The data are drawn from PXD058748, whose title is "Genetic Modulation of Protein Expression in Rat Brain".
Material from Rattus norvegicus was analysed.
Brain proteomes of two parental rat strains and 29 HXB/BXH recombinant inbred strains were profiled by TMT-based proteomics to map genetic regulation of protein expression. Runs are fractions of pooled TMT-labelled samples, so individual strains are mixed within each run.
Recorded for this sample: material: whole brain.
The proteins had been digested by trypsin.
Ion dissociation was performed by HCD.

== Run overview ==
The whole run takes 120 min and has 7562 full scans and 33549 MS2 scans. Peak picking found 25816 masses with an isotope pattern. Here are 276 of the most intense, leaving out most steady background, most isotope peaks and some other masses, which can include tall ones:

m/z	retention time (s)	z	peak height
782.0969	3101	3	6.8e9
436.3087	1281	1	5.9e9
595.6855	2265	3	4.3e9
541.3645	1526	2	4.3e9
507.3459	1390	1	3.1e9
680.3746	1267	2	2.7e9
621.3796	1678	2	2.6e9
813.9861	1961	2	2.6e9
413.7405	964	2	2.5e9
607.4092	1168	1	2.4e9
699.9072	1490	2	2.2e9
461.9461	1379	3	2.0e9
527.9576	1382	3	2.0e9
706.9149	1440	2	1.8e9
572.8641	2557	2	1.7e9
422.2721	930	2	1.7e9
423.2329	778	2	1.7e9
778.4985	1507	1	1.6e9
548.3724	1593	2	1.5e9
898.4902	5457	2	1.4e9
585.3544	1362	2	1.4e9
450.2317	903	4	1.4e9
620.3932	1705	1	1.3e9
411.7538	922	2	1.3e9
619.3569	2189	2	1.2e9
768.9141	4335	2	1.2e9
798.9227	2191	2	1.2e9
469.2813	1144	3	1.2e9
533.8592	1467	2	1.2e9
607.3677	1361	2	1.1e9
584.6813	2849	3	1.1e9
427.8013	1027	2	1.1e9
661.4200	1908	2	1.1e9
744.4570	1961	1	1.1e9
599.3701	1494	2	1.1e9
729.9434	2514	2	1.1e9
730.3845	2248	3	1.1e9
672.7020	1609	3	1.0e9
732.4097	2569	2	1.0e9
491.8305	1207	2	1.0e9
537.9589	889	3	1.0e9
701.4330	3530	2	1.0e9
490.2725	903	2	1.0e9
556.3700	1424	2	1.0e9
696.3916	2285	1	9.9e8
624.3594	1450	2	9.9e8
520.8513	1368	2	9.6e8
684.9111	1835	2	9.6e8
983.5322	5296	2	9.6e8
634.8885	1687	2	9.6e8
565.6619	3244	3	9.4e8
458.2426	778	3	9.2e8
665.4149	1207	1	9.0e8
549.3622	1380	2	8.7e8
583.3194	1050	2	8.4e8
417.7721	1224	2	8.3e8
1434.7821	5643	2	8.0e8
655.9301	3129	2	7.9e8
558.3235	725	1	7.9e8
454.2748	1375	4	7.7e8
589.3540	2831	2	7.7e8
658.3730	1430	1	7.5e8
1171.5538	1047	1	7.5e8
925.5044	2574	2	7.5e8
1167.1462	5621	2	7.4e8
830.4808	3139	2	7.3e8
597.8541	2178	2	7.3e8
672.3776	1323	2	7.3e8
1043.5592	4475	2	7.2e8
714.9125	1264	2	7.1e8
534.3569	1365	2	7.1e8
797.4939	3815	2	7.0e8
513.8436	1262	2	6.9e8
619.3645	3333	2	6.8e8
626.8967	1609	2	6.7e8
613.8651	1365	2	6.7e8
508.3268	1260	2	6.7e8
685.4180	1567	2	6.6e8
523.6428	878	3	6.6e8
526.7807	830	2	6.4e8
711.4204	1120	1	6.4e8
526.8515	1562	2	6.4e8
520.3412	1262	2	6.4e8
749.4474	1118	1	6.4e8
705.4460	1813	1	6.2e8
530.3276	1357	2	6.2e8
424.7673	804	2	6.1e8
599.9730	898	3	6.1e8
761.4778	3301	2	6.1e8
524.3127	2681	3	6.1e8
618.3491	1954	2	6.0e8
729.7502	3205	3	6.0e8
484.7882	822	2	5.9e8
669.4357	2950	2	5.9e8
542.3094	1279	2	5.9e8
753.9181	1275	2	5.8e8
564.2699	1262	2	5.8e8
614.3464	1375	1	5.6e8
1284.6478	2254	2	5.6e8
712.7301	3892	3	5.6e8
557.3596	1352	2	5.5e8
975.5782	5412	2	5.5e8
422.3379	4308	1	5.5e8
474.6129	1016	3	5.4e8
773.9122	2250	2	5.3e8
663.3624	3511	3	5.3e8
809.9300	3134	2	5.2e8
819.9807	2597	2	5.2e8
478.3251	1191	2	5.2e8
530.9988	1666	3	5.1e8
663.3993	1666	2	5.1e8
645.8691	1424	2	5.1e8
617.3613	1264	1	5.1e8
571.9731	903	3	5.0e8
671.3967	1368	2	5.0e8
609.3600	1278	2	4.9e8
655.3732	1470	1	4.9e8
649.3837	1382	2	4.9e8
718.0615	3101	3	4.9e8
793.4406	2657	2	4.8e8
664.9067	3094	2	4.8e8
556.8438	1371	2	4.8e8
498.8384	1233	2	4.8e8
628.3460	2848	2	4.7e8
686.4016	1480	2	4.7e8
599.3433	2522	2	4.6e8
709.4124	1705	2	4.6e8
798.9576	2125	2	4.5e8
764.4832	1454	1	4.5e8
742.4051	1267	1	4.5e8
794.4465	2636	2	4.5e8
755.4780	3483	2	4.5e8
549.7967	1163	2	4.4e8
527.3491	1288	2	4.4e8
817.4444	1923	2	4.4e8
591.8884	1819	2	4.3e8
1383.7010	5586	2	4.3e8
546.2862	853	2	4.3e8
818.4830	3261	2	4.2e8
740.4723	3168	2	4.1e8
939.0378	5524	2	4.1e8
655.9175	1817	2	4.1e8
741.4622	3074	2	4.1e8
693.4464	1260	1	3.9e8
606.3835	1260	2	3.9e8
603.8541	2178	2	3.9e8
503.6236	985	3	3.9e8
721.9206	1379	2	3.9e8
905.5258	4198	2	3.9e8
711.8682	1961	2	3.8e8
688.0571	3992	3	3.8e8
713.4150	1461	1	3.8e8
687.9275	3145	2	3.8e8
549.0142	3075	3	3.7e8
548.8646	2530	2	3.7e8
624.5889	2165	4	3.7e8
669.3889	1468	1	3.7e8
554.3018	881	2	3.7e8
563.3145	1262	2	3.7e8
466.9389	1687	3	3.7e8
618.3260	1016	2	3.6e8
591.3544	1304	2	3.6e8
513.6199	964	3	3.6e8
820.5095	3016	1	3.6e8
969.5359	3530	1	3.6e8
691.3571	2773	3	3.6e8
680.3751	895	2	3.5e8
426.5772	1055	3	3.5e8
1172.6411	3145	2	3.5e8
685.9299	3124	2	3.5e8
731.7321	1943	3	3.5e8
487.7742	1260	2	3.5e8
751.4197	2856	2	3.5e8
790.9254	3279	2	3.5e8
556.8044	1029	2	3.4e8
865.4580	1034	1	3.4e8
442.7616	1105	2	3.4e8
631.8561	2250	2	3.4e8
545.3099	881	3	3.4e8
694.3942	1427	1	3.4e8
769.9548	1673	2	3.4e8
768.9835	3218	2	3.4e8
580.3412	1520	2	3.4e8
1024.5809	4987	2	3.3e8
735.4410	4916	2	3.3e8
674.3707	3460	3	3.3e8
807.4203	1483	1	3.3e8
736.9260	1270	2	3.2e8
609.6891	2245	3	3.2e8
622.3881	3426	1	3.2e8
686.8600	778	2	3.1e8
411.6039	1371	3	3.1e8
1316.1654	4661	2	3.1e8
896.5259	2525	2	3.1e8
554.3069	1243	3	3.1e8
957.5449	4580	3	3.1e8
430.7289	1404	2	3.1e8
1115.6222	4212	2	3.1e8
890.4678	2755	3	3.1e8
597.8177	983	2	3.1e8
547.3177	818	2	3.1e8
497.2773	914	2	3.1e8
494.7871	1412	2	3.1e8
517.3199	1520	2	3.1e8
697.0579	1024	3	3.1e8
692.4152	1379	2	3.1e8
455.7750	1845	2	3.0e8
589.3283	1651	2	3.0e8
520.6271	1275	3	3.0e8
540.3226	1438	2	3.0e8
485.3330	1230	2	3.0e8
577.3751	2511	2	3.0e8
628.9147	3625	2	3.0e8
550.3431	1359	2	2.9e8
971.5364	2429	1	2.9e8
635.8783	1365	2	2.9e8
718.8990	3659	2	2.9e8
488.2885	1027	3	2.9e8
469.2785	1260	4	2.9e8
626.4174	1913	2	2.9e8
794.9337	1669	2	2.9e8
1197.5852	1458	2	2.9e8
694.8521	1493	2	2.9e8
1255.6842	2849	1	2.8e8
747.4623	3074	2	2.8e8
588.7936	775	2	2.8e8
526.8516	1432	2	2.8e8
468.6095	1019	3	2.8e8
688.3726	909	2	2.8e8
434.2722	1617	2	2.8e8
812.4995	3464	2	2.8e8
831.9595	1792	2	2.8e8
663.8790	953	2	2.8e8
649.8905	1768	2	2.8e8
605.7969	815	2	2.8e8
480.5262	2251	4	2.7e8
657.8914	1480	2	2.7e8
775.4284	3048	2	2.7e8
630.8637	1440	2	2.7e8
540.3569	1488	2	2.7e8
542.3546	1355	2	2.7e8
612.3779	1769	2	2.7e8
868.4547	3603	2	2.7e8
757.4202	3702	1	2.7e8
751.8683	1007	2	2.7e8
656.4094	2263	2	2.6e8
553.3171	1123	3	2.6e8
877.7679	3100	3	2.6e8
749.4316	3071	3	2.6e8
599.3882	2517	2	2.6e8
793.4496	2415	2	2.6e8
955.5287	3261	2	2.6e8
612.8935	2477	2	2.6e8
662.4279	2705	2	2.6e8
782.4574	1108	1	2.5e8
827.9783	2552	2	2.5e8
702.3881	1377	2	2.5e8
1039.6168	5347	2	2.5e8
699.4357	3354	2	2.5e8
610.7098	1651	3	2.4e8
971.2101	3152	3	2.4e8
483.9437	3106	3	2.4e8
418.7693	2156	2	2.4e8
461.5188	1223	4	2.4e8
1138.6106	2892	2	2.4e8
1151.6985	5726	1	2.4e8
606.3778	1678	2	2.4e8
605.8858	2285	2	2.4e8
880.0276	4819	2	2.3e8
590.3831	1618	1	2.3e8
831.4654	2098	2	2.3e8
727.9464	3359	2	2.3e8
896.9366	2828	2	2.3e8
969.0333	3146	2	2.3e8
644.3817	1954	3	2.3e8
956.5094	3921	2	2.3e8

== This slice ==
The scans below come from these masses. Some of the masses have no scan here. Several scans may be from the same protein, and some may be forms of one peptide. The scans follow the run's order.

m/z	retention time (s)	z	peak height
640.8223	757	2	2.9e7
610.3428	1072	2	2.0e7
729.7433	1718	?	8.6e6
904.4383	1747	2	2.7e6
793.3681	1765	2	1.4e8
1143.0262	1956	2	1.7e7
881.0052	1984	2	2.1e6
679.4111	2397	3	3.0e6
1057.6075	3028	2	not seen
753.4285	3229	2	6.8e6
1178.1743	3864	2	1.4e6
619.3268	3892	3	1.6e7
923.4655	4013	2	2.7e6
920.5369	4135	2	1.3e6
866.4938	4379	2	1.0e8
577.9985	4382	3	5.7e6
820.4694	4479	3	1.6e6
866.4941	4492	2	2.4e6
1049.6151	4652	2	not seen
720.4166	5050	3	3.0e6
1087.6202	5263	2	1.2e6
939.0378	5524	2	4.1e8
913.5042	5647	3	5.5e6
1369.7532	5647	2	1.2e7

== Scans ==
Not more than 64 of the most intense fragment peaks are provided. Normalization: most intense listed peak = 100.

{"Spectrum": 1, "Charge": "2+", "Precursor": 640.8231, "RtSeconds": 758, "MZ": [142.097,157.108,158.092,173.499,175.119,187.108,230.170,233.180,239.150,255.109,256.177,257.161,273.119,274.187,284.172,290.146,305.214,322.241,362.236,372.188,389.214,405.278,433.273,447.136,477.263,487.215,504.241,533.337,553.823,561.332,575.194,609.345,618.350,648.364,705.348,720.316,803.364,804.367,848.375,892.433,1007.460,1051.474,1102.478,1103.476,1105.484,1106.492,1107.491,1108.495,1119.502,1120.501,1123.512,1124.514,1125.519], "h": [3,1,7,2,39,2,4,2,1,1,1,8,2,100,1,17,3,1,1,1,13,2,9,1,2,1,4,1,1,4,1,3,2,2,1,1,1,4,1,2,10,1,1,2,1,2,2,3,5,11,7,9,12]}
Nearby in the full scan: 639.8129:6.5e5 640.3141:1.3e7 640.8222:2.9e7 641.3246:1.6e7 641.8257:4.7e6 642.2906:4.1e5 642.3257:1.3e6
Peptide call: (tmtpro)-QQSEDDVR (almost certain, 99%)
From: CUGBP Elav-like family member 4 (Celf4, A0A8I5ZKE7)
Ion assignments: 274.19 [y2+]; 175.12 [y1+]; 389.21 [y3+]; 1007.46 [b6+]; 433.27 [b1+]; 257.16 [y2-NH3+]; 158.09 [y1-NH3+]; 561.33 [b2+]; 504.24 [y4+]; 305.21 [cleaved tag]; 892.43 [b5+]; 405.28 [a1+]; 648.36 [b3+]; 372.19 [y3-NH3+]; 157.11 [y1-H2O+]; 256.18 [y2-H2O+]; 447.14 [int. SEDD]; 720.32 [y6+]; 533.34 [a2+]; 848.38 [y7+]; 487.22 [y4-NH3+]

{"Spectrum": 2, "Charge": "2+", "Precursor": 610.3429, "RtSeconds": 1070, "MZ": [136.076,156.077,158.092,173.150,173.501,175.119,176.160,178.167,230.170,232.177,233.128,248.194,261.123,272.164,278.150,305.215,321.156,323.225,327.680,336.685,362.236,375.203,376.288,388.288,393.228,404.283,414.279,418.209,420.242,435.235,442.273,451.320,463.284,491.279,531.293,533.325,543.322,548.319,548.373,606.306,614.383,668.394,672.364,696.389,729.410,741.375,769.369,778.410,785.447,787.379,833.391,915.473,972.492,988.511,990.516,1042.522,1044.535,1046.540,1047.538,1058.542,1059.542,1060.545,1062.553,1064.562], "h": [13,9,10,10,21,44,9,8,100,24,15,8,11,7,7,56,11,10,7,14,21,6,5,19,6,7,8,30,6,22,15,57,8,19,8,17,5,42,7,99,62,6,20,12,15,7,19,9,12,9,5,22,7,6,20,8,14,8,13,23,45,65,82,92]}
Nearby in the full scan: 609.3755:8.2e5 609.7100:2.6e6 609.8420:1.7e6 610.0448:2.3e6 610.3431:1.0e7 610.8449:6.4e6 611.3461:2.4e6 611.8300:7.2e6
Peptide call: (tmtpro)-HTELPYR (almost certain, 98%)
From: Protein piccolo (Pclo, Q9JKS6)
Ion assignments: 305.22 [cleaved tag]; 175.12 [y1+]; 548.32 [y4+]; 418.21 [y3-NH3+]; 435.24 [y3+]; 672.36 [b3+]; 442.27 [b1+]; 136.08 [imm Y]; 785.45 [b4+]; 321.16 [y2-NH3+]; 158.09 [y1-NH3+]; 778.41 [y6+]; 531.29 [y4-NH3+]; 414.28 [a1+]; 393.23 [b4++]; 543.32 [b2+]

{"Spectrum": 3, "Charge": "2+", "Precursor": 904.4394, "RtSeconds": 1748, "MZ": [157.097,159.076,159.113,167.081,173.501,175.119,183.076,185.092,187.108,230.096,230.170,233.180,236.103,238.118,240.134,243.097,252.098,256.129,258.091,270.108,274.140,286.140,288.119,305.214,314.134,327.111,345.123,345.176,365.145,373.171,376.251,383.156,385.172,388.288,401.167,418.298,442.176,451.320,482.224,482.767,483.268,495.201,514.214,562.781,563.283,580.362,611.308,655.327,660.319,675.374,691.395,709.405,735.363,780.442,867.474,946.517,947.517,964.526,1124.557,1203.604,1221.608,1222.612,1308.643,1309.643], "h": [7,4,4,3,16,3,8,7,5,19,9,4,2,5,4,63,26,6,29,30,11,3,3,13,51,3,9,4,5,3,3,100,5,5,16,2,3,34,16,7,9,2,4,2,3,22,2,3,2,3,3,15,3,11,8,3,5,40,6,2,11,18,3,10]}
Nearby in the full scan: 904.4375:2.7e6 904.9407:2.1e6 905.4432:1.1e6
Peptide call: (ac)-AEASVSPC(cam)PSAEEK(tmtpro) (almost certain, 99%)
From: Tumor protein p53-inducible protein 11 (Tp53i11, A6HNI4)
Ion assignments: 383.16 [b4-H2O+]; 243.10 [b2+]; 314.13 [b3+]; 964.53 [y6+]; 451.32 [y1+]; 270.11 [int. EAS-H2O]; 258.09 [int. PC(cam)]; 580.36 [y2+]; 230.10 [int. PC(cam)-CO]; 482.22 [b5-H2O+]; 401.17 [b4+]; 709.41 [y3+]; 305.21 [cleaved tag]; 780.44 [y4+]; 1221.61 [y8+]; 274.14 [int. SVS]; 345.12 [int. SPC(cam)]; 867.47 [y5+]; 185.09 [int. SP]; 157.10 [int. SP-CO]; 256.13 [int. PSA]; 1124.56 [y7+]; 187.11 [int. SV]; 238.12 [int. PSA-H2O]; 385.17 [int. PSAE]; 514.21 [int. PSAEE]; 345.18 [int. ASVS]; 159.08 [int. AS]; 159.11 [int. SV-CO]; 373.17 [a4+]; 286.14 [a3+]; 167.08 [int. SP-H2O]; 691.40 [y3-H2O+]; 288.12 [int. EAS]; 1308.64 [y9+]; 327.11 [int. SPC(cam)-H2O]; 442.18 [int. SPC(cam)P]; 563.28 [y7++ isotope]; 946.52 [y6-H2O+]; 562.78 [y7++]; 1203.60 [y8-H2O+]; 611.31 [y8++]

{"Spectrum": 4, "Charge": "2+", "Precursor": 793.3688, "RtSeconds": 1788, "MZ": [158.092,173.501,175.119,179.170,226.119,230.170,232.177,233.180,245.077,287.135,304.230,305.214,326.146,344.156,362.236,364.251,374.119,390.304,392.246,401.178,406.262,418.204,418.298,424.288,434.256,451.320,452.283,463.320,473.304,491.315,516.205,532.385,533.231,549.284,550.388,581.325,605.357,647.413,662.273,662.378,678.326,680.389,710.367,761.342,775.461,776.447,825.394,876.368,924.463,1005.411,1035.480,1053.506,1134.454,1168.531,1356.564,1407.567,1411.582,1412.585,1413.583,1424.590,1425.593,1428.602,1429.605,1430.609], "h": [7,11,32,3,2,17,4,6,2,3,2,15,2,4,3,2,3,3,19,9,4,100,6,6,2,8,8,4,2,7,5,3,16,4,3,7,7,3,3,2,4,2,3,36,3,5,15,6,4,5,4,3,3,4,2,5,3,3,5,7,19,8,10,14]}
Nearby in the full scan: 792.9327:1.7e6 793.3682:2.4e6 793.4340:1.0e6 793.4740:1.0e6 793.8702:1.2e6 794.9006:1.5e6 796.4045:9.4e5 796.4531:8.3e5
Peptide call: (tmtpro)-FEEDVEDGGER (almost certain, 99%)
From: Sodium-driven chloride bicarbonate exchanger (Slc4a10, Q80ZA5) (or a close relative)
Ion assignments: 418.20 [y4+]; 761.34 [y7+]; 175.12 [y1+]; 533.23 [y5+]; 305.21 [cleaved tag]; 825.39 [b4+]; 401.18 [y4-NH3+]; 452.28 [b1+]; 581.33 [b2+]; 158.09 [y1-NH3+]; 876.37 [y8+]; 424.29 [a1+]; 516.21 [y5-NH3+]; 1005.41 [y9+]; 344.16 [y3-NH3+]; 1168.53 [b7+]; 924.46 [b5+]; 710.37 [b3+]; 662.27 [y6+]; 1134.45 [y10+]; 1053.51 [b6+]; 374.12 [int. EED]; 287.14 [y2-NH3+]; 245.08 [int. ED]

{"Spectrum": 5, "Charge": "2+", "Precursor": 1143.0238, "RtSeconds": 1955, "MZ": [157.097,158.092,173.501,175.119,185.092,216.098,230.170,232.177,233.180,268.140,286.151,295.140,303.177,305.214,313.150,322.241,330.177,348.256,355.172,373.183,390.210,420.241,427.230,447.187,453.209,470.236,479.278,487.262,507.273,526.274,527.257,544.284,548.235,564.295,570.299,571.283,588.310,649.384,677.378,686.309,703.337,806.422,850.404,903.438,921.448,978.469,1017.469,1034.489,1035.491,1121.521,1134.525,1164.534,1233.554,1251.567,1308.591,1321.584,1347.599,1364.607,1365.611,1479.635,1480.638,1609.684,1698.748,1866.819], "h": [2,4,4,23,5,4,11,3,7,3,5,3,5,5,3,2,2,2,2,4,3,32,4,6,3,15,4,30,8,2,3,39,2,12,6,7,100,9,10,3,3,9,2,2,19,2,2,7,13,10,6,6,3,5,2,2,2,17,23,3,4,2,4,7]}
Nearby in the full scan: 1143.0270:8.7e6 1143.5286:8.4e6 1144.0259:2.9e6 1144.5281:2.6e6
Peptide call: (tmtpro)-DSGLEDGGESPSFDTPSQR (almost certain, 99%)
From: Sodium-driven chloride bicarbonate exchanger (Slc4a10, Q80ZA5)
Ion assignments: 588.31 [y5+]; 420.24 [b1+]; 487.26 [y4+]; 175.12 [y1+]; 1365.61 [y13+ isotope]; 921.45 [b6+]; 1364.61 [y13+]; 470.24 [y4-NH3+]; 1035.49 [b8+]; 564.30 [b3+]; 1121.52 [y10+]; 677.38 [b4+]; 806.42 [b5+]; 649.38 [a4+]; 507.27 [b2+]; 1034.49 [y9+]; 571.28 [y5-NH3+]; 1164.53 [b9+]; 447.19 [int. PSFD]; 570.30 [y5-H2O+]; 1134.53 [precursor-NH3++]; 1251.57 [b10+]; 305.21 [cleaved tag]; 303.18 [y2+]; 185.09 [int. SP]; 286.15 [y2-NH3+]; 373.18 [y3-NH3+]; 479.28 [a2+]; 1480.64 [y14+ isotope]; 158.09 [y1-NH3+]; 216.10 [int. SQ]; 703.34 [y6+]; 295.14 [int. PSQ-H2O]; 1233.55 [b10-H2O+]; 313.15 [int. PSQ]; 686.31 [y6-NH3+]; 1479.64 [y14+]; 390.21 [y3+]; 978.47 [b7+]; 850.40 [y7+]; 157.10 [int. SP-CO]; 903.44 [b6-H2O+]; 548.24 [int. PSFDT]

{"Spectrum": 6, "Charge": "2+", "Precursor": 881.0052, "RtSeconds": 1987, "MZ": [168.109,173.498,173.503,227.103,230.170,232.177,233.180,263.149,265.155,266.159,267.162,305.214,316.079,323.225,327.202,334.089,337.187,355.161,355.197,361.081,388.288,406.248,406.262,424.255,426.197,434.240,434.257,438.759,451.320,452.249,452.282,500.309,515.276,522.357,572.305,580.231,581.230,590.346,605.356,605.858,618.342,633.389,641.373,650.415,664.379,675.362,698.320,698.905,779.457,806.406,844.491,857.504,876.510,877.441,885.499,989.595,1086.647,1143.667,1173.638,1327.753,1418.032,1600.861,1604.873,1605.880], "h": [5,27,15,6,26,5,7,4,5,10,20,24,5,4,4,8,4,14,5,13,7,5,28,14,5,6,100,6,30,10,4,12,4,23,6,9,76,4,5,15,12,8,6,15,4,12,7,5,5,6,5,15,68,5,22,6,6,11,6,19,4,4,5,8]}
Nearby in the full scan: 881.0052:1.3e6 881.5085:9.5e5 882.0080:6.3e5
Peptide call: (tmtpro)-EPSGPLPEQAK(tmtpro) (almost certain, 99%)
From: Protein piccolo (Pclo, Q9JKS6)
Ion assignments: 434.26 [b1+]; 876.51 [y5+]; 451.32 [y1+]; 406.26 [a1+]; 305.21 [cleaved tag]; 522.36 [y2+]; 885.50 [b6+]; 1327.75 [y10+]; 650.42 [y3+]; 857.50 [a6+]; 355.16 [int. PEQ]; 675.36 [b4+]; 618.34 [b3+]; 1143.67 [y8+]; 452.25 [int. PSGPL]; 633.39 [y3-NH3+]; 438.76 [y5++]; 1086.65 [y7+]; 989.60 [y6+]; 227.10 [int. PE]; 426.20 [int. PEQA]; 355.20 [int. SGPL]; 779.46 [y4+]; 664.38 [y10++]; 590.35 [a3+]

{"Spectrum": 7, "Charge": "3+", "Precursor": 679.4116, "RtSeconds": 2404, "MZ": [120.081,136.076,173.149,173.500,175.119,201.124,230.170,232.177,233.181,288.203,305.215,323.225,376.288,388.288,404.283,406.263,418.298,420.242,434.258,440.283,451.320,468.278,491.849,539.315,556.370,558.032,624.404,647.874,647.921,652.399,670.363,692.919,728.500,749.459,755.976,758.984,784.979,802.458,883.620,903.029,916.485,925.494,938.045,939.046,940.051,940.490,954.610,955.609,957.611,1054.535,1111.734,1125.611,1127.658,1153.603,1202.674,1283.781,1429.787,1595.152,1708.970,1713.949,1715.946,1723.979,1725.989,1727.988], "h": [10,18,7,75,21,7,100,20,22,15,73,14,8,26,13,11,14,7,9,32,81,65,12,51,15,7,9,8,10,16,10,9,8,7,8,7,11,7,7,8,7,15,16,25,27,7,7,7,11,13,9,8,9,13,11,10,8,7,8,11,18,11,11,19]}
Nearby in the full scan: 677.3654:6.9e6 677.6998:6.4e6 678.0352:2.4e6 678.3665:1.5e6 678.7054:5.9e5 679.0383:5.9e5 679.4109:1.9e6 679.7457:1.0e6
Peptide call: (tmtpro)-YALTGDEVK(tmtpro)K(tmtpro) (almost certain, 99%)
From: Small ribosomal subunit protein eS4 (Rps4x, P62703)
Ion assignments: 451.32 [y1+]; 305.22 [cleaved tag]; 468.28 [b1+]; 539.32 [b2+]; 440.28 [a1+]; 136.08 [imm Y]; 652.40 [b3+]; 925.49 [b6+]; 556.37 [y4++]; 1153.60 [b8+]; 1054.54 [b7+]; 491.85 [y3++]; 784.98 [y9++]; 1283.78 [y6+]; 692.92 [y7++]; 1111.73 [y4+]; 624.40 [a3+]; 1125.61 [a8+]; 883.62 [y2+]; 749.46 [y8++]

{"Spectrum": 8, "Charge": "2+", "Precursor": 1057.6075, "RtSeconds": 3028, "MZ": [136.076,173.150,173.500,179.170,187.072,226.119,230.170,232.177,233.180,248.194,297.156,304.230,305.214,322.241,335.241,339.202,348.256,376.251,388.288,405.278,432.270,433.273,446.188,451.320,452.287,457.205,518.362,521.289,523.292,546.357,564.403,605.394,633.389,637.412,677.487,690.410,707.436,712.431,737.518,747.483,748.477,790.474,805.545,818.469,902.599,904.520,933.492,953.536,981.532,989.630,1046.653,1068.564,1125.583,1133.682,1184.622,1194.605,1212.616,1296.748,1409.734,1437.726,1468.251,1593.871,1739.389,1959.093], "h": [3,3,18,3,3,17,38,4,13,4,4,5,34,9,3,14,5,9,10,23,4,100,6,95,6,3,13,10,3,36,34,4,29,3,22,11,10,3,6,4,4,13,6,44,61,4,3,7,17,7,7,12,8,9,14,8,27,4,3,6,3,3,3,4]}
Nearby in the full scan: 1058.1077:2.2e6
Peptide call: (tmtpro)-QISGQYSGSPQLLK(tmtpro) (almost certain, 99%)
From: Dedicator of cytokinesis 7 (Dock7, A0A8I6ACL2)
Ion assignments: 433.27 [b1+]; 451.32 [y1+]; 902.60 [y5+]; 818.47 [b5+]; 546.36 [b2+]; 305.21 [cleaved tag]; 564.40 [y2+]; 633.39 [b3+]; 1212.62 [b9+]; 405.28 [a1+]; 677.49 [y3+]; 226.12 [int. PQ]; 981.53 [b6+]; 339.20 [int. PQL]; 1184.62 [a9+]; 790.47 [a5+]; 518.36 [a2+]; 1068.56 [b7+]; 690.41 [b4+]; 1133.68 [y8+]; 1125.58 [b8+]; 1194.61 [b9-H2O+]; 1046.65 [y7+]; 953.54 [a6+]; 989.63 [y6+]; 1437.73 [b11+]; 452.29 [int. PQLL]; 805.55 [y4+]; 605.39 [a3+]; 1296.75 [y9+]; 136.08 [imm Y]; 1409.73 [a11+]

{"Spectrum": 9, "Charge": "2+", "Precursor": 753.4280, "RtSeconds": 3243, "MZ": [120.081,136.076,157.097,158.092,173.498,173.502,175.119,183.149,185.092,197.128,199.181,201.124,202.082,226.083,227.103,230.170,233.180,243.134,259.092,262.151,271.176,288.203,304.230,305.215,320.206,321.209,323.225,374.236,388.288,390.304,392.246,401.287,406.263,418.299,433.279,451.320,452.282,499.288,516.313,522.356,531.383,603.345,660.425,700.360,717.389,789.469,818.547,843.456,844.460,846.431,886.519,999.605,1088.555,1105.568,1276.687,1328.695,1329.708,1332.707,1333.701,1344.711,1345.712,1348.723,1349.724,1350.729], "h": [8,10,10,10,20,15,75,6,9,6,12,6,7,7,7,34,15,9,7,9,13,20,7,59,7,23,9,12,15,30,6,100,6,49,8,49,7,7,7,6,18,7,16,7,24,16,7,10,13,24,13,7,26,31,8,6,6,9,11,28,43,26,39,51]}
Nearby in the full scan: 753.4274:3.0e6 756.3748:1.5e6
Peptide call: (tmtpro)-ILEENSDLIR (almost certain, 99%)
From: Elongation factor-like GTPase 1 (Efl1, A6JCK4)
Ion assignments: 401.29 [y3+]; 175.12 [y1+]; 305.22 [cleaved tag]; 418.30 [b1+]; 1105.57 [b7+]; 390.30 [a1+]; 1088.56 [y9+]; 717.39 [y6+]; 846.43 [y7+]; 288.20 [y2+]; 531.38 [b2+]; 660.43 [b3+]; 789.47 [b4+]; 271.18 [y2-NH3+]; 158.09 [y1-NH3+]; 243.13 [int. LE]; 516.31 [y4+]; 259.09 [int. EE]; 700.36 [y6-NH3+]; 603.35 [y5+]; 499.29 [y4-NH3+]; 202.08 [int. NS]

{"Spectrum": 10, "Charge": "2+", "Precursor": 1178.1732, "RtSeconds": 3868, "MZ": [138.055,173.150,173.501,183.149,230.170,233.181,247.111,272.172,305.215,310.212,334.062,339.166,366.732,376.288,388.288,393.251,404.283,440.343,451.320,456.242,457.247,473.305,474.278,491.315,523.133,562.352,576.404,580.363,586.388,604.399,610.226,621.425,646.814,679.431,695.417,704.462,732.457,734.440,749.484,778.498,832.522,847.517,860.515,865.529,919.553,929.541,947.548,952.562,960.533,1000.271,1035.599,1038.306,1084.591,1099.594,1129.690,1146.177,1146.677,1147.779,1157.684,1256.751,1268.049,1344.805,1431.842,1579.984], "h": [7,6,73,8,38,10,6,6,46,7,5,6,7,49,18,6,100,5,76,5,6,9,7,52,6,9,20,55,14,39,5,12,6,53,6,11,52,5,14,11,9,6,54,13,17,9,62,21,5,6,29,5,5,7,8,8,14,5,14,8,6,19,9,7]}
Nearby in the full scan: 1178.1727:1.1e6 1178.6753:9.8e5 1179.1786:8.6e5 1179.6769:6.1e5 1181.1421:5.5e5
Peptide call: (tmtpro)-VSLQQSPLVM(ox)SSVVEK(tmtpro) (almost certain, 99%)
From: Protein piccolo (Pclo, Q9JKS6)
Ion assignments: 404.28 [b1+]; 451.32 [y1+]; 947.55 [b6+]; 580.36 [y2+]; 860.52 [b5+]; 679.43 [y3+]; 491.32 [b2+]; 732.46 [b4+]; 376.29 [a1+]; 305.22 [cleaved tag]; 604.40 [b3+]; 1035.60 [y7-CH4SO+]; 952.56 [y6+]; 576.40 [a3+]; 1344.81 [y10-CH4SO+]; 919.55 [a6+]; 1157.68 [b8+]; 1146.68 [precursor-CH4SO++ isotope]; 586.39 [b3-H2O+]; 865.53 [y5+]; 778.50 [y4+]; 704.46 [a4+]; 1431.84 [y11-CH4SO+]; 562.35 [y2-H2O+]; 473.31 [b2-H2O+]; 929.54 [b6-H2O+]; 832.52 [a5+]; 1256.75 [b9+]; 1146.18 [precursor-CH4SO++]; 1129.69 [a8+]; 1099.59 [y7+]; 310.21 [int. PLV]; 847.52 [y5-H2O+]; 457.25 [int. PLVM(ox)]; 247.11 [int. VM(ox)]

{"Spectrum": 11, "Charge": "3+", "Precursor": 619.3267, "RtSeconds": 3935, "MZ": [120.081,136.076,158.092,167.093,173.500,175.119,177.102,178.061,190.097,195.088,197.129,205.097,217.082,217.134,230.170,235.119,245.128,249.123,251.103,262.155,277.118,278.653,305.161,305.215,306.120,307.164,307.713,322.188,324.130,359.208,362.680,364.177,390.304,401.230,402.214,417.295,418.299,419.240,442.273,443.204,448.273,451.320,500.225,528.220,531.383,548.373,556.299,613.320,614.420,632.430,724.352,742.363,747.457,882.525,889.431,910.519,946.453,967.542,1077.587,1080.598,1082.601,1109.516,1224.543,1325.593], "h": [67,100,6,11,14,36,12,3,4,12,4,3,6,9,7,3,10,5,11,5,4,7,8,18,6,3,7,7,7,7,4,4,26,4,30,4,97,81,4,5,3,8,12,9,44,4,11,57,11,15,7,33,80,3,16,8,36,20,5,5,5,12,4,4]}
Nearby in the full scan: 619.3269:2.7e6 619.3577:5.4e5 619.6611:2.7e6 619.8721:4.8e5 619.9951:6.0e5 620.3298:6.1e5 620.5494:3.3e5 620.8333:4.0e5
Peptide call: (tmtpro)-ILTDYGFEGHPFR (almost certain, 99%)
From: NADH dehydrogenase [ubiquinone] iron-sulfur protein 3, mitochondrial (Ndufs3, D3ZG43)
Ion assignments: 136.08 [imm Y]; 418.30 [b1+]; 419.24 [y3+]; 747.46 [b4+]; 120.08 [imm F]; 613.32 [y5+]; 531.38 [b2+]; 946.45 [y8+]; 175.12 [y1+]; 742.36 [y6+]; 402.21 [y3-NH3+]; 390.30 [a1+]; 967.54 [b6+]; 305.22 [cleaved tag]; 889.43 [y7+]; 632.43 [b3+]; 195.09 [int. GH]; 1109.52 [y9+]; 177.10 [int. GF-CO]; 556.30 [y4+]; 167.09 [int. GH-CO]; 614.42 [b3-H2O+]; 245.13 [int. PF]; 217.13 [int. PF-CO]; 305.16 [y2-NH3+]; 910.52 [b5+]; 324.13 [int. EGH]; 724.35 [y6-H2O+]; 278.65 [y4++]; 322.19 [y2+]; 306.12 [int. EGH-H2O]; 217.08 [int. TD]; 158.09 [y1-NH3+]; 249.12 [int. FE-CO]; 401.23 [y3-H2O+]; 1224.54 [y10+]; 277.12 [int. FE]; 362.68 [y6-H2O++]; 1325.59 [y11+]; 235.12 [int. HP]; 882.53 [a5+]; 307.16 [y5++]; 205.10 [int. GF]

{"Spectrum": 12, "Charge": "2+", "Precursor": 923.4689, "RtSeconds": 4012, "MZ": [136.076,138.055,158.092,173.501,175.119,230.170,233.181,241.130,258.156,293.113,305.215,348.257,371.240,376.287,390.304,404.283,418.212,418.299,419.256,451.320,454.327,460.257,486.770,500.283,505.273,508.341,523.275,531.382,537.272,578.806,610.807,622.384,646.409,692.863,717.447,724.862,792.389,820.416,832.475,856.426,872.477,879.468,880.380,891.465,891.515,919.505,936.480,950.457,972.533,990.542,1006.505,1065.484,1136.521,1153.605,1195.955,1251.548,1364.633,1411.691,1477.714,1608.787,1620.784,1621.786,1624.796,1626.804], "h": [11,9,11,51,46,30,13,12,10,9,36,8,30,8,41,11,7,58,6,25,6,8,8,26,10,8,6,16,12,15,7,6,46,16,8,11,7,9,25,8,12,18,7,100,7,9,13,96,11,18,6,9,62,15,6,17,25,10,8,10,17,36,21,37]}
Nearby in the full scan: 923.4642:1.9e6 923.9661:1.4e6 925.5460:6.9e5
Peptide call: (tmtpro)-LLDADSAYEELM(ox)R (almost certain, 99%)
From: Protein piccolo (Pclo, Q9JKS6)
Ion assignments: 891.47 [precursor-CH4SO++]; 950.46 [y8-CH4SO+]; 1136.52 [y10-CH4SO+]; 418.30 [b1+]; 175.12 [y1+]; 646.41 [b3+]; 390.30 [a1+]; 305.22 [cleaved tag]; 371.24 [y3-CH4SO+]; 500.28 [y4-CH4SO+]; 1364.63 [y12-CH4SO+]; 832.48 [b5+]; 990.54 [b7+]; 1251.55 [y11-CH4SO+]; 531.38 [b2+]; 1153.61 [b8+]; 972.53 [b7-H2O+]; 136.08 [imm Y]; 158.09 [y1-NH3+]; 258.16 [y2-CH4SO+]; 1411.69 [b10+]; 919.51 [b6+]; 1065.48 [y9-CH4SO+]; 717.45 [b4+]; 792.39 [y6-CH4SO+]; 418.21 [y3-NH3+]; 891.52 [a6+]

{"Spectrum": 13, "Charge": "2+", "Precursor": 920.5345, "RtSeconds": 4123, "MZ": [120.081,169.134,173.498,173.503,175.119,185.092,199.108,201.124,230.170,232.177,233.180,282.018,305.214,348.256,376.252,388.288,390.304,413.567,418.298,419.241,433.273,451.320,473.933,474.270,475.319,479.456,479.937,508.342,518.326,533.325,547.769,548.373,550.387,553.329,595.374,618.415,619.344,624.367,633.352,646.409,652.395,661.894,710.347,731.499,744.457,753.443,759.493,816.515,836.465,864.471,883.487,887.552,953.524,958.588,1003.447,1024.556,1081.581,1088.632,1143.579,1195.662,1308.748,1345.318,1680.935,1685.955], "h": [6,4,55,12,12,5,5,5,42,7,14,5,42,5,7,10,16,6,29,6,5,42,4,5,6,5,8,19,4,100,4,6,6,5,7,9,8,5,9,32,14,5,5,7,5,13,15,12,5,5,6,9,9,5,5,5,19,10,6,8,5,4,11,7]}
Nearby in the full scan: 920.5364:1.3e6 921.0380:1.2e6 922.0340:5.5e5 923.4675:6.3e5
Peptide call: (tmtpro)-LDILGAAETGSGK(tmtpro) (almost certain, 99%)
From: ATP-dependent RNA helicase (Ddx24, A0A8I6AFW4)
Ion assignments: 533.33 [b2+]; 305.21 [cleaved tag]; 451.32 [y1+]; 646.41 [b3+]; 418.30 [b1+]; 508.34 [y2+]; 1081.58 [y9+]; 390.30 [a1+]; 759.49 [b4+]; 652.40 [y4+]; 753.44 [y5+]; 816.52 [b5+]; 887.55 [b6+]; 618.42 [a3+]; 953.52 [y7+]; 595.37 [y3+]; 731.50 [a4+]; 958.59 [b7+]; 864.47 [y6-H2O+]; 1024.56 [y8+]

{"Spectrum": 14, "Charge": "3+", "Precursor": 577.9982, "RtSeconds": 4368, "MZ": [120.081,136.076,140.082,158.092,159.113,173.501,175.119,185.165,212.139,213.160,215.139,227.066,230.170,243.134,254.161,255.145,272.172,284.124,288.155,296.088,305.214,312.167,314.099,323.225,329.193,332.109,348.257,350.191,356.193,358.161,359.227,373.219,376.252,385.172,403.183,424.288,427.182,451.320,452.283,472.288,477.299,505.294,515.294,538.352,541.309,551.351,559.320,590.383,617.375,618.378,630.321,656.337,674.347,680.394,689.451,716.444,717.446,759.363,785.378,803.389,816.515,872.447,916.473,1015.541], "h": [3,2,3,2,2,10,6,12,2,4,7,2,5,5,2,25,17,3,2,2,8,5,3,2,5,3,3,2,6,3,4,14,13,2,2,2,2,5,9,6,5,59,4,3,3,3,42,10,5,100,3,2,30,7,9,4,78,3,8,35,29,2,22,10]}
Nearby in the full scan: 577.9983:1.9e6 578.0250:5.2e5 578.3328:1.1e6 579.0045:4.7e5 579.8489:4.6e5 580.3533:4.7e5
Peptide call: (tmtpro)-AELVVIEDSVTPR (almost certain, 99%)
From: Paralemmin-1 (Palm, Q920Q0)
Ion assignments: 618.38 [b3+]; 717.45 [b4+]; 505.29 [b2+]; 559.32 [y5+]; 803.39 [y7+]; 674.35 [y6+]; 816.52 [b5+]; 255.15 [y2-NH3+]; 916.47 [y8+]; 272.17 [y2+]; 373.22 [y3+]; 376.25 [b1+]; 185.17 [int. LV-CO]; 1015.54 [y9+]; 590.38 [a3+]; 689.45 [a4+]; 305.21 [cleaved tag]; 785.38 [y7-H2O+]; 215.14 [int. EL-CO]; 175.12 [y1+]; 356.19 [y3-NH3+]; 472.29 [y4+]; 477.30 [a2+]; 243.13 [int. EL]; 213.16 [int. LV]; 348.26 [a1+]; 314.10 [int. EDS-H2O]; 541.31 [y5-H2O+]; 358.16 [int. IED]; 332.11 [int. EDS]; 158.09 [y1-NH3+]; 656.34 [y6-H2O+]; 254.16 [y2-H2O+]; 403.18 [int. DSVT]; 288.16 [int. SVT]

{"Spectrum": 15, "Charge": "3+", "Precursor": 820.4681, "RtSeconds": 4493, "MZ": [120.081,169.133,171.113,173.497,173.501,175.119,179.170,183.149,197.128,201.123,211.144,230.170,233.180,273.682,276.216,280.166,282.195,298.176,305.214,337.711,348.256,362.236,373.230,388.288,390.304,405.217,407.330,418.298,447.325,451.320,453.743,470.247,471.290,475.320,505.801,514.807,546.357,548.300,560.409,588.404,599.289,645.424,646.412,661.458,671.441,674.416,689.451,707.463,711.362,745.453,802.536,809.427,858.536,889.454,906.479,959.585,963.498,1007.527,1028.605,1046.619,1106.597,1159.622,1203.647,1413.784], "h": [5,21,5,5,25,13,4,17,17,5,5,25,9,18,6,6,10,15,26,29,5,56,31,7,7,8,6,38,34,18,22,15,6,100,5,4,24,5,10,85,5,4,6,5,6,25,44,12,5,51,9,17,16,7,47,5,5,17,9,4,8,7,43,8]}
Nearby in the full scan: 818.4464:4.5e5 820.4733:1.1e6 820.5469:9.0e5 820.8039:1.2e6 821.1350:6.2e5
Peptide call: (tmtpro)-IQQALTSPLPVTPPLEGTHR (almost certain, 99%)
From: Phosphatase and actin regulator 4 (Phactr4, A0A8I6AQY6)
Ion assignments: 745.45 [b4+]; 906.48 [y8+]; 1203.65 [y11+]; 418.30 [b1+]; 305.21 [cleaved tag]; 674.42 [b3+]; 546.36 [b2+]; 453.74 [y8++]; 1007.53 [y9+]; 809.43 [y7+]; 858.54 [b5+]; 470.25 [y4+]; 298.18 [int. SPL]; 175.12 [y1+]; 1028.61 [b7-H2O+]; 1413.78 [y13+]; 1106.60 [y10+]; 405.22 [y7++]; 390.30 [a1+]; 889.45 [y8-NH3+]; 280.17 [int. SPL-H2O]; 599.29 [y5+]; 959.59 [b6+]; 1046.62 [b7+]

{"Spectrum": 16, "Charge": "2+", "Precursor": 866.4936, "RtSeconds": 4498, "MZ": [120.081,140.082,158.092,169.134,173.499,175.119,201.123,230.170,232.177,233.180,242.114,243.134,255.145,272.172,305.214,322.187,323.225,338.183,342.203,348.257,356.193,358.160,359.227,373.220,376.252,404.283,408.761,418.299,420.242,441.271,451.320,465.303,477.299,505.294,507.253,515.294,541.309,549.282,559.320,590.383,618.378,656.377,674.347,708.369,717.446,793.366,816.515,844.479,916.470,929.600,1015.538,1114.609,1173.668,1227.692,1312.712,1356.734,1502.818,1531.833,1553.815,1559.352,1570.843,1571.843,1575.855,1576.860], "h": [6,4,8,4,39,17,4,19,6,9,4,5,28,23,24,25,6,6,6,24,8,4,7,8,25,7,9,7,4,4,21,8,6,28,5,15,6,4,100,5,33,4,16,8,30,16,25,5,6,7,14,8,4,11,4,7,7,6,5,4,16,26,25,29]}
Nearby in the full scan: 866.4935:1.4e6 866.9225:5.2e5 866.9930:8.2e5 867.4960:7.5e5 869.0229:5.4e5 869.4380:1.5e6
The same neutral mass as scan 14, in a different charge state, but 2 min later. The peaks in common include scan 14's b5+, y1+, y2+, y3+, y5+, y6+, y8+ and y9+.
Peptide call: (tmtpro)-AELVVIEDSVTPR (almost certain, 99%)
From: Paralemmin-1 (Palm, Q920Q0)
Ion assignments: 559.32 [y5+]; 618.38 [b3+]; 717.45 [b4+]; 255.15 [y2-NH3+]; 505.29 [b2+]; 816.52 [b5+]; 376.25 [b1+]; 305.21 [cleaved tag]; 348.26 [a1+]; 272.17 [y2+]; 175.12 [y1+]; 674.35 [y6+]; 1015.54 [y9+]; 1227.69 [y11+]; 1114.61 [y10+]; 373.22 [y3+]; 356.19 [y3-NH3+]; 158.09 [y1-NH3+]; 1356.73 [y12+]; 929.60 [b6+]; 477.30 [a2+]; 541.31 [y5-H2O+]; 916.47 [y8+]; 342.20 [int. ELV]; 590.38 [a3+]; 243.13 [int. EL]; 358.16 [int. IED]; 201.12 [int. VT]; 441.27 [int. ELVV]; 1173.67 [b8+]

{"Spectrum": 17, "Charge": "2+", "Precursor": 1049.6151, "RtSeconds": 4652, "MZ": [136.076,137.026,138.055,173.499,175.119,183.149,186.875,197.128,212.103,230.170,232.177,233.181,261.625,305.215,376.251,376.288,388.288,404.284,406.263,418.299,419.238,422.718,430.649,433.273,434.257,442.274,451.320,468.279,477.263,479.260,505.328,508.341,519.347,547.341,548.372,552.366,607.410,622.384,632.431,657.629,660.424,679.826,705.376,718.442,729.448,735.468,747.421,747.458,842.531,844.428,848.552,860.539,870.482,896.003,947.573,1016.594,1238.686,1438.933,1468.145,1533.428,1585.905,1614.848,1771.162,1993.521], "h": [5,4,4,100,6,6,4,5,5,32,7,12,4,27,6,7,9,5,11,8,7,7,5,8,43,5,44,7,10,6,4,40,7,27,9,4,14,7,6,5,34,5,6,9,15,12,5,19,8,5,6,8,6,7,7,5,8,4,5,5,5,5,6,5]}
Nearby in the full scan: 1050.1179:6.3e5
Peptide call: (tmtpro)-ELLSISSESLQVGK(tmtpro) (almost certain, 99%)
From: Suppressor of IKBKE 1 (Sike1, Q5FWT9)
Ion assignments: 451.32 [y1+]; 434.26 [b1+]; 508.34 [y2+]; 660.42 [b3+]; 547.34 [b2+]; 305.22 [cleaved tag]; 747.46 [b4+]; 729.45 [b4-H2O+]; 607.41 [y3+]; 735.47 [y4+]; 406.26 [a1+]; 718.44 [y4-NH3+]; 1238.69 [y9+]; 842.53 [b5-H2O+]; 860.54 [b5+]; 947.57 [b6+]; 519.35 [a2+]; 848.55 [y5+]; 632.43 [a3+]; 1016.59 [b7-H2O+]

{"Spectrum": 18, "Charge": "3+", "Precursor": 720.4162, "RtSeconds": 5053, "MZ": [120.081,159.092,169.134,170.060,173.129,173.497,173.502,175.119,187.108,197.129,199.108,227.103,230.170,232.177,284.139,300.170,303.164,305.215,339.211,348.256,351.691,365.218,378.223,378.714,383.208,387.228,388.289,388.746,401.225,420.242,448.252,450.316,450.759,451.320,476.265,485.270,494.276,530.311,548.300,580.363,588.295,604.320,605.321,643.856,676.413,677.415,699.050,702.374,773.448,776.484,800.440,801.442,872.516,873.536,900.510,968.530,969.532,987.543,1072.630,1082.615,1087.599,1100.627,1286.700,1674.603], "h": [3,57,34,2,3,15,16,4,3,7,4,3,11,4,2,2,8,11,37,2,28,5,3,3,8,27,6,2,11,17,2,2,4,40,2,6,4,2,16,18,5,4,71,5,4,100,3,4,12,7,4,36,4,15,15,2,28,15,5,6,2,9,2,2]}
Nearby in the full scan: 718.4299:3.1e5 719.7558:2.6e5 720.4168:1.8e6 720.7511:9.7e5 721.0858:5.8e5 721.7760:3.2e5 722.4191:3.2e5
Peptide call: (tmtpro)-DQGPVVSLWPVPEK(tmtpro) (almost certain, 99%)
From: Glycerophosphocholine cholinephosphodiesterase ENPP6 (Enpp6, B0BND0)
Ion assignments: 677.42 [y3+]; 605.32 [b3+]; 159.09 [imm W]; 451.32 [y1+]; 339.21 [y3++]; 801.44 [b5+]; 169.13 [int. PV-CO]; 969.53 [b7-H2O+]; 580.36 [y2+]; 420.24 [b1+]; 548.30 [b2+]; 900.51 [b6+]; 987.54 [b7+]; 873.54 [y5+]; 773.45 [a5+]; 305.22 [cleaved tag]; 1100.63 [b8+]; 383.21 [int. WPV]; 197.13 [int. PV]; 776.48 [y4+]; 1082.62 [b8-H2O+]; 1072.63 [a8+]; 588.30 [b3-NH3+]; 199.11 [int. PE-CO]; 872.52 [a6+]; 702.37 [b4+]; 187.11 [int. VS]; 227.10 [int. PE]; 300.17 [int. LW]; 530.31 [y6++]; 284.14 [int. WP]; 388.75 [y4++]; 1286.70 [b9+]

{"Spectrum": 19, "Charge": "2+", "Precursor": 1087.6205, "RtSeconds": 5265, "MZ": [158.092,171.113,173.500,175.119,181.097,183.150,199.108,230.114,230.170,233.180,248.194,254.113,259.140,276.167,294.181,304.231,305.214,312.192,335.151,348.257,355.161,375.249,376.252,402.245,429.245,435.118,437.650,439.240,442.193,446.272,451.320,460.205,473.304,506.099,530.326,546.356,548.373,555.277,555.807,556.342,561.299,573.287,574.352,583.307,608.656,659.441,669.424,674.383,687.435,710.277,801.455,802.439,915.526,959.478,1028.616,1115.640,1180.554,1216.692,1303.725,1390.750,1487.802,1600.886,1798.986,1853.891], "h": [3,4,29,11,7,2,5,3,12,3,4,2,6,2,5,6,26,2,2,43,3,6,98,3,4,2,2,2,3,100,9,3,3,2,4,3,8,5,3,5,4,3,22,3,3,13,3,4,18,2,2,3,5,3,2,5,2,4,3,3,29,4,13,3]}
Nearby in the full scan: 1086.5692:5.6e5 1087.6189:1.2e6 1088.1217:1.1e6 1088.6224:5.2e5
Peptide call: (tmtpro)-APTLPSSTSILQLDGLTR (almost certain, 99%)
From: Mediator of RNA polymerase II transcription subunit 16 (Med16, A6K8V2)
Ion assignments: 446.27 [y4+]; 376.25 [b1+]; 348.26 [a1+]; 1487.80 [y14+]; 305.21 [cleaved tag]; 574.35 [b3+]; 687.44 [b4+]; 1798.99 [y17+]; 659.44 [a4+]; 175.12 [y1+]; 181.10 [int. PT-H2O]; 259.14 [y2-NH3+]; 915.53 [y8+]; 556.34 [b3-H2O+]; 199.11 [int. PT]; 294.18 [int. PTL-H2O]; 1115.64 [y10+]; 1216.69 [y11+]; 561.30 [y5+]; 429.25 [y4-NH3+]; 1600.89 [y15+]; 674.38 [y6+]; 171.11 [int. GL]; 573.29 [int. PSSTSI]; 1390.75 [y13+]; 546.36 [a3+]; 802.44 [y7+]; 460.21 [int. PSSTS]; 1303.73 [y12+]; 158.09 [y1-NH3+]; 473.30 [b2+]; 583.31 [int. PTLPSS]; 669.42 [b4-H2O+]; 312.19 [int. PTL]; 276.17 [y2+]; 1028.62 [y9+]

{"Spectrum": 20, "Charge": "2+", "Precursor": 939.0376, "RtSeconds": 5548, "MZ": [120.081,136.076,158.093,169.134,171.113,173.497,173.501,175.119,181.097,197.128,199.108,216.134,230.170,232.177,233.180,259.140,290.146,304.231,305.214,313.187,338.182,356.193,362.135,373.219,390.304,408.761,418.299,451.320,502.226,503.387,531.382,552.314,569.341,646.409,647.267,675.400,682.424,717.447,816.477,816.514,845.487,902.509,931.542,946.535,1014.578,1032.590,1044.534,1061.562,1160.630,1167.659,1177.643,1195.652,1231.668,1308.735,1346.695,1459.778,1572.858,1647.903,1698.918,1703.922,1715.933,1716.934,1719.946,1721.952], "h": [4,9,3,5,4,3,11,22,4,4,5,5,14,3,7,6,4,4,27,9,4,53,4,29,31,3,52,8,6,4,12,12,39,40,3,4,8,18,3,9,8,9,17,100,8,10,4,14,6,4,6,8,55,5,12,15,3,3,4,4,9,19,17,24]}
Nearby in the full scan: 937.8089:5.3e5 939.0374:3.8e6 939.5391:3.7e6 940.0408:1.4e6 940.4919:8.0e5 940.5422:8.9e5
Peptide call: (tmtpro)-LLDAVDTYIPVPTR (almost certain, 99%)
From: Elongation factor Tu, mitochondrial (Tufm, P85834)
Ion assignments: 946.54 [y8+]; 1231.67 [y11+]; 356.19 [y3-NH3+]; 418.30 [b1+]; 646.41 [b3+]; 569.34 [y5+]; 390.30 [a1+]; 373.22 [y3+]; 305.21 [cleaved tag]; 175.12 [y1+]; 717.45 [b4+]; 931.54 [b6+]; 1459.78 [y13+]; 1061.56 [y9+]; 1346.70 [y12+]; 531.38 [b2+]; 552.31 [y5-NH3+]; 1032.59 [b7+]; 136.08 [imm Y]; 816.51 [b5+]; 845.49 [y7+]; 1014.58 [b7-H2O+]; 682.42 [y6+]; 1195.65 [b8+]; 259.14 [y2-NH3+]; 1160.63 [y10+]; 1177.64 [b8-H2O+]; 199.11 [int. PT]; 169.13 [int. PV-CO]; 1308.74 [b9+]; 171.11 [int. AV]; 1167.66 [a8+]; 181.10 [int. PT-H2O]; 1044.53 [y9-NH3+]; 197.13 [int. PV]; 503.39 [a2+]; 158.09 [y1-NH3+]

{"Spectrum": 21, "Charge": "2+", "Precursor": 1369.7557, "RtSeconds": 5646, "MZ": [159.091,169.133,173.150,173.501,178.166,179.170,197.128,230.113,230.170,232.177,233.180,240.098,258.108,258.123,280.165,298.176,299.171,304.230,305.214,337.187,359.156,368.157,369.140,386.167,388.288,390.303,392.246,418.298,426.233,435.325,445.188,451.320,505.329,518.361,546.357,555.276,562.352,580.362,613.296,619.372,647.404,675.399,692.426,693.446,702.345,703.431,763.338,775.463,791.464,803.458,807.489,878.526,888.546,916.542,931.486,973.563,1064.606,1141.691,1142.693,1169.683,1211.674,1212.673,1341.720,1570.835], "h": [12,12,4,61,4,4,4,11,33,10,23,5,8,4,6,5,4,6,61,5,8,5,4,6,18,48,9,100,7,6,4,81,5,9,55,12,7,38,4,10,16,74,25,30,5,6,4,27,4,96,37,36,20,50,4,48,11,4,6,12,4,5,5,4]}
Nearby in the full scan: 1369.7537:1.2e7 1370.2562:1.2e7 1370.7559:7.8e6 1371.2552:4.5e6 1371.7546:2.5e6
Peptide call: (tmtpro)-LQEQLGPVTQEFWANLEK(tmtpro) (almost certain, 99%)
From: Apolipoprotein A-I (Apoa1, P04639)
Ion assignments: 418.30 [b1+]; 803.46 [b4+]; 451.32 [y1+]; 675.40 [b3+]; 305.21 [cleaved tag]; 546.36 [b2+]; 916.54 [b5+]; 973.56 [b6+]; 390.30 [a1+]; 580.36 [y2+]; 807.49 [y4+]; 878.53 [y5+]; 693.45 [y3+]; 775.46 [a4+]; 888.55 [a5+]; 647.40 [a3+]; 169.13 [int. PV-CO]; 1169.68 [b8+]; 159.09 [imm W]; 555.28 [int. PVTQE]; 1064.61 [y6+]; 230.11 [int. TQ]; 518.36 [a2+]; 359.16 [int. TQE]; 258.11 [int. QE]; 426.23 [int. PVTQ]; 562.35 [y2-H2O+]; 386.17 [int. QEQ]; 280.17 [int. PVT-H2O]; 298.18 [int. PVT]; 1212.67 [y7+ isotope]; 240.10 [int. QE-H2O]; 368.16 [int. QEQ-H2O]; 702.35 [int. PVTQEF]; 197.13 [int. PV]; 1211.67 [y7+]; 258.12 [int. WA]; 1141.69 [a8+]; 299.17 [int. QLG]

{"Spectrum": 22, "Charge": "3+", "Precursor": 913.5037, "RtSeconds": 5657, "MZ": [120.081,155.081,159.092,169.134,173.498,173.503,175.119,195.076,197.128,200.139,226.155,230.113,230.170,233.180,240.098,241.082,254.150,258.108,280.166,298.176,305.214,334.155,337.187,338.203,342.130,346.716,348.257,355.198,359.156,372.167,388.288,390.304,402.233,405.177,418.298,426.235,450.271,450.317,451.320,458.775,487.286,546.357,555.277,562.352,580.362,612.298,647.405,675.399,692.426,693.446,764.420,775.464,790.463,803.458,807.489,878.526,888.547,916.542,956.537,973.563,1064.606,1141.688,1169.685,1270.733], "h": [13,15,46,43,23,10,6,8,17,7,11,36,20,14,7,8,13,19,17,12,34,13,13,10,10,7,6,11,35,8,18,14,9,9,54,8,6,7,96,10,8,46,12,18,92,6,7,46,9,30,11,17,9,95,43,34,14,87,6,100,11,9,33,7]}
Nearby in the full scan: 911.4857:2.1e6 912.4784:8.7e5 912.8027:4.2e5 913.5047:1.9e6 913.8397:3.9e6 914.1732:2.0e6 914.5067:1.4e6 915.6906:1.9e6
Same neutral mass as scan 21, in a different charge state and at about the same time. Shared peaks include that scan's b6+, b8+, y1+, y2+, y3+, y4+, y5+ and y6+.
Peptide call: (tmtpro)-LQEQLGPVTQEFWANLEK(tmtpro) (almost certain, 99%)
From: Apolipoprotein A-I (Apoa1, P04639)
Ion assignments: 973.56 [b6+]; 451.32 [y1+]; 803.46 [b4+]; 580.36 [y2+]; 916.54 [b5+]; 418.30 [b1+]; 675.40 [b3+]; 159.09 [imm W]; 546.36 [b2+]; 807.49 [y4+]; 169.13 [int. PV-CO]; 230.11 [int. TQ]; 359.16 [int. TQE]; 305.21 [cleaved tag]; 878.53 [y5+]; 1169.69 [b8+]; 693.45 [y3+]; 258.11 [int. QE]; 562.35 [y2-H2O+]; 280.17 [int. PVT-H2O]; 775.46 [a4+]; 197.13 [int. PV]; 155.08 [int. GP]; 888.55 [a5+]; 390.30 [a1+]; 254.15 [int. GPV]; 334.16 [int. FW]; 120.08 [imm F]; 555.28 [int. PVTQE]; 298.18 [int. PVT]; 1064.61 [y6+]; 355.20 [int. GPVT]; 405.18 [int. QEF]; 790.46 [y4-NH3+]; 1141.69 [a8+]; 426.24 [int. PVTQ]; 372.17 [int. WAN]; 1270.73 [b9+]; 240.10 [int. QE-H2O]; 647.41 [a3+]; 956.54 [b6-NH3+]

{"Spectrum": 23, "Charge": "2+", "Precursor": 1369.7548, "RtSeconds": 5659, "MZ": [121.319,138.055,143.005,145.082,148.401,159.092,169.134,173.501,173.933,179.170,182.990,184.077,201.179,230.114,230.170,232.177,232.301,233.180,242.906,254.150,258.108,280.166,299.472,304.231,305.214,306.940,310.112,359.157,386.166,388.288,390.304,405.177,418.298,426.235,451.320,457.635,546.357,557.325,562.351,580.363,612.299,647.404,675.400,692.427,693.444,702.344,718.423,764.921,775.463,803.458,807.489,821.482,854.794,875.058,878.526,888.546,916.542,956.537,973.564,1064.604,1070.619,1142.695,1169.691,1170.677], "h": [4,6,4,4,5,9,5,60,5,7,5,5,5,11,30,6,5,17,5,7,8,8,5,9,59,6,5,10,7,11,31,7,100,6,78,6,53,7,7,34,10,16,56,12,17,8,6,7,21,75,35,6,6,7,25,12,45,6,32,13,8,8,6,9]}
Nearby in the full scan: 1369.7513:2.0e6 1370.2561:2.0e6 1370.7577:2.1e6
Same precursor as scan 21 and at about the same time. The peaks in common include that scan's b6+, b8+, y1+, y2+, y3+, y4+, y5+ and y6+.
Peptide call: (tmtpro)-LQEQLGPVTQEFWANLEK(tmtpro) (almost certain, 99%)
From: Apolipoprotein A-I (Apoa1, P04639)
Ion assignments: 418.30 [b1+]; 451.32 [y1+]; 803.46 [b4+]; 305.21 [cleaved tag]; 675.40 [b3+]; 546.36 [b2+]; 916.54 [b5+]; 807.49 [y4+]; 580.36 [y2+]; 973.56 [b6+]; 390.30 [a1+]; 878.53 [y5+]; 775.46 [a4+]; 693.44 [y3+]; 647.40 [a3+]; 1064.60 [y6+]; 888.55 [a5+]; 230.11 [int. TQ]; 359.16 [int. TQE]; 159.09 [imm W]; 258.11 [int. QE]; 1070.62 [b7+]; 702.34 [int. PVTQEF]; 562.35 [y2-H2O+]; 254.15 [int. GPV]; 386.17 [int. QEQ]; 405.18 [int. QEF]; 956.54 [b6-NH3+]; 426.24 [int. PVTQ]; 1169.69 [b8+]

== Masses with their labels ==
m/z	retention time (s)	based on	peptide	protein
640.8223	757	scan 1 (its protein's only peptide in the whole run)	(tmtpro)-QQSEDDVR	Celf4 (rests on one peptide)
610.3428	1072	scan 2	(tmtpro)-HTELPYR	Pclo
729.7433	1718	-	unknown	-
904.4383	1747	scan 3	(ac)-AEASVSPC(cam)PSAEEK(tmtpro)	Tp53i11
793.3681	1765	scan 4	(tmtpro)-FEEDVEDGGER	Slc4a10 (or a close relative)
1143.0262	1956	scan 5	(tmtpro)-DSGLEDGGESPSFDTPSQR	Slc4a10
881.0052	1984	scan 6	(tmtpro)-EPSGPLPEQAK(tmtpro)	Pclo
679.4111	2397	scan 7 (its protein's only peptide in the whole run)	(tmtpro)-YALTGDEVK(tmtpro)K(tmtpro)	Rps4x (rests on one peptide)
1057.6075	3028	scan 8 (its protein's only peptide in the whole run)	(tmtpro)-QISGQYSGSPQLLK(tmtpro)	Dock7 (rests on one peptide)
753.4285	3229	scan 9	(tmtpro)-ILEENSDLIR	Efl1
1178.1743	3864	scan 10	(tmtpro)-VSLQQSPLVM(ox)SSVVEK(tmtpro)	Pclo
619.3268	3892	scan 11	(tmtpro)-ILTDYGFEGHPFR	Ndufs3
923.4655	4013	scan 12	(tmtpro)-LLDADSAYEELM(ox)R	Pclo
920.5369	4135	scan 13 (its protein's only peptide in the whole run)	(tmtpro)-LDILGAAETGSGK(tmtpro)	Ddx24 (rests on one peptide)
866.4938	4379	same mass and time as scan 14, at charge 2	(tmtpro)-AELVVIEDSVTPR	Palm
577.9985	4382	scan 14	(tmtpro)-AELVVIEDSVTPR	Palm
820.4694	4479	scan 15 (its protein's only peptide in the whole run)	(tmtpro)-IQQALTSPLPVTPPLEGTHR	Phactr4 (rests on one peptide)
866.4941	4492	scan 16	(tmtpro)-AELVVIEDSVTPR	Palm
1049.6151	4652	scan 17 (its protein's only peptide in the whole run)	(tmtpro)-ELLSISSESLQVGK(tmtpro)	Sike1 (rests on one peptide)
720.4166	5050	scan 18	(tmtpro)-DQGPVVSLWPVPEK(tmtpro)	Enpp6
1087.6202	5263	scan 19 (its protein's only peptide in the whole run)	(tmtpro)-APTLPSSTSILQLDGLTR	Med16 (rests on one peptide)
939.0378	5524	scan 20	(tmtpro)-LLDAVDTYIPVPTR	Tufm
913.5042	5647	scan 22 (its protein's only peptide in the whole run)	(tmtpro)-LQEQLGPVTQEFWANLEK(tmtpro)	Apoa1 (rests on one peptide)
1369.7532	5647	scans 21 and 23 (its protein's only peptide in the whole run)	(tmtpro)-LQEQLGPVTQEFWANLEK(tmtpro)	Apoa1 (rests on one peptide)

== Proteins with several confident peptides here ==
- Scans 2, 6, 10 and 12: 4 peptides of Protein piccolo (Pclo, Q9JKS6). These scans cover residues 689-699, 2005-2017, 2775-2781 and 4576-4591 of its 5085 residues.
- Scans 4 and 5: 2 peptides of Sodium-driven chloride bicarbonate exchanger (Slc4a10, Q80ZA5). These scans cover residues 80-98 and 143-153 of its 1117 residues. 1 of the peptides could also come from a close relative.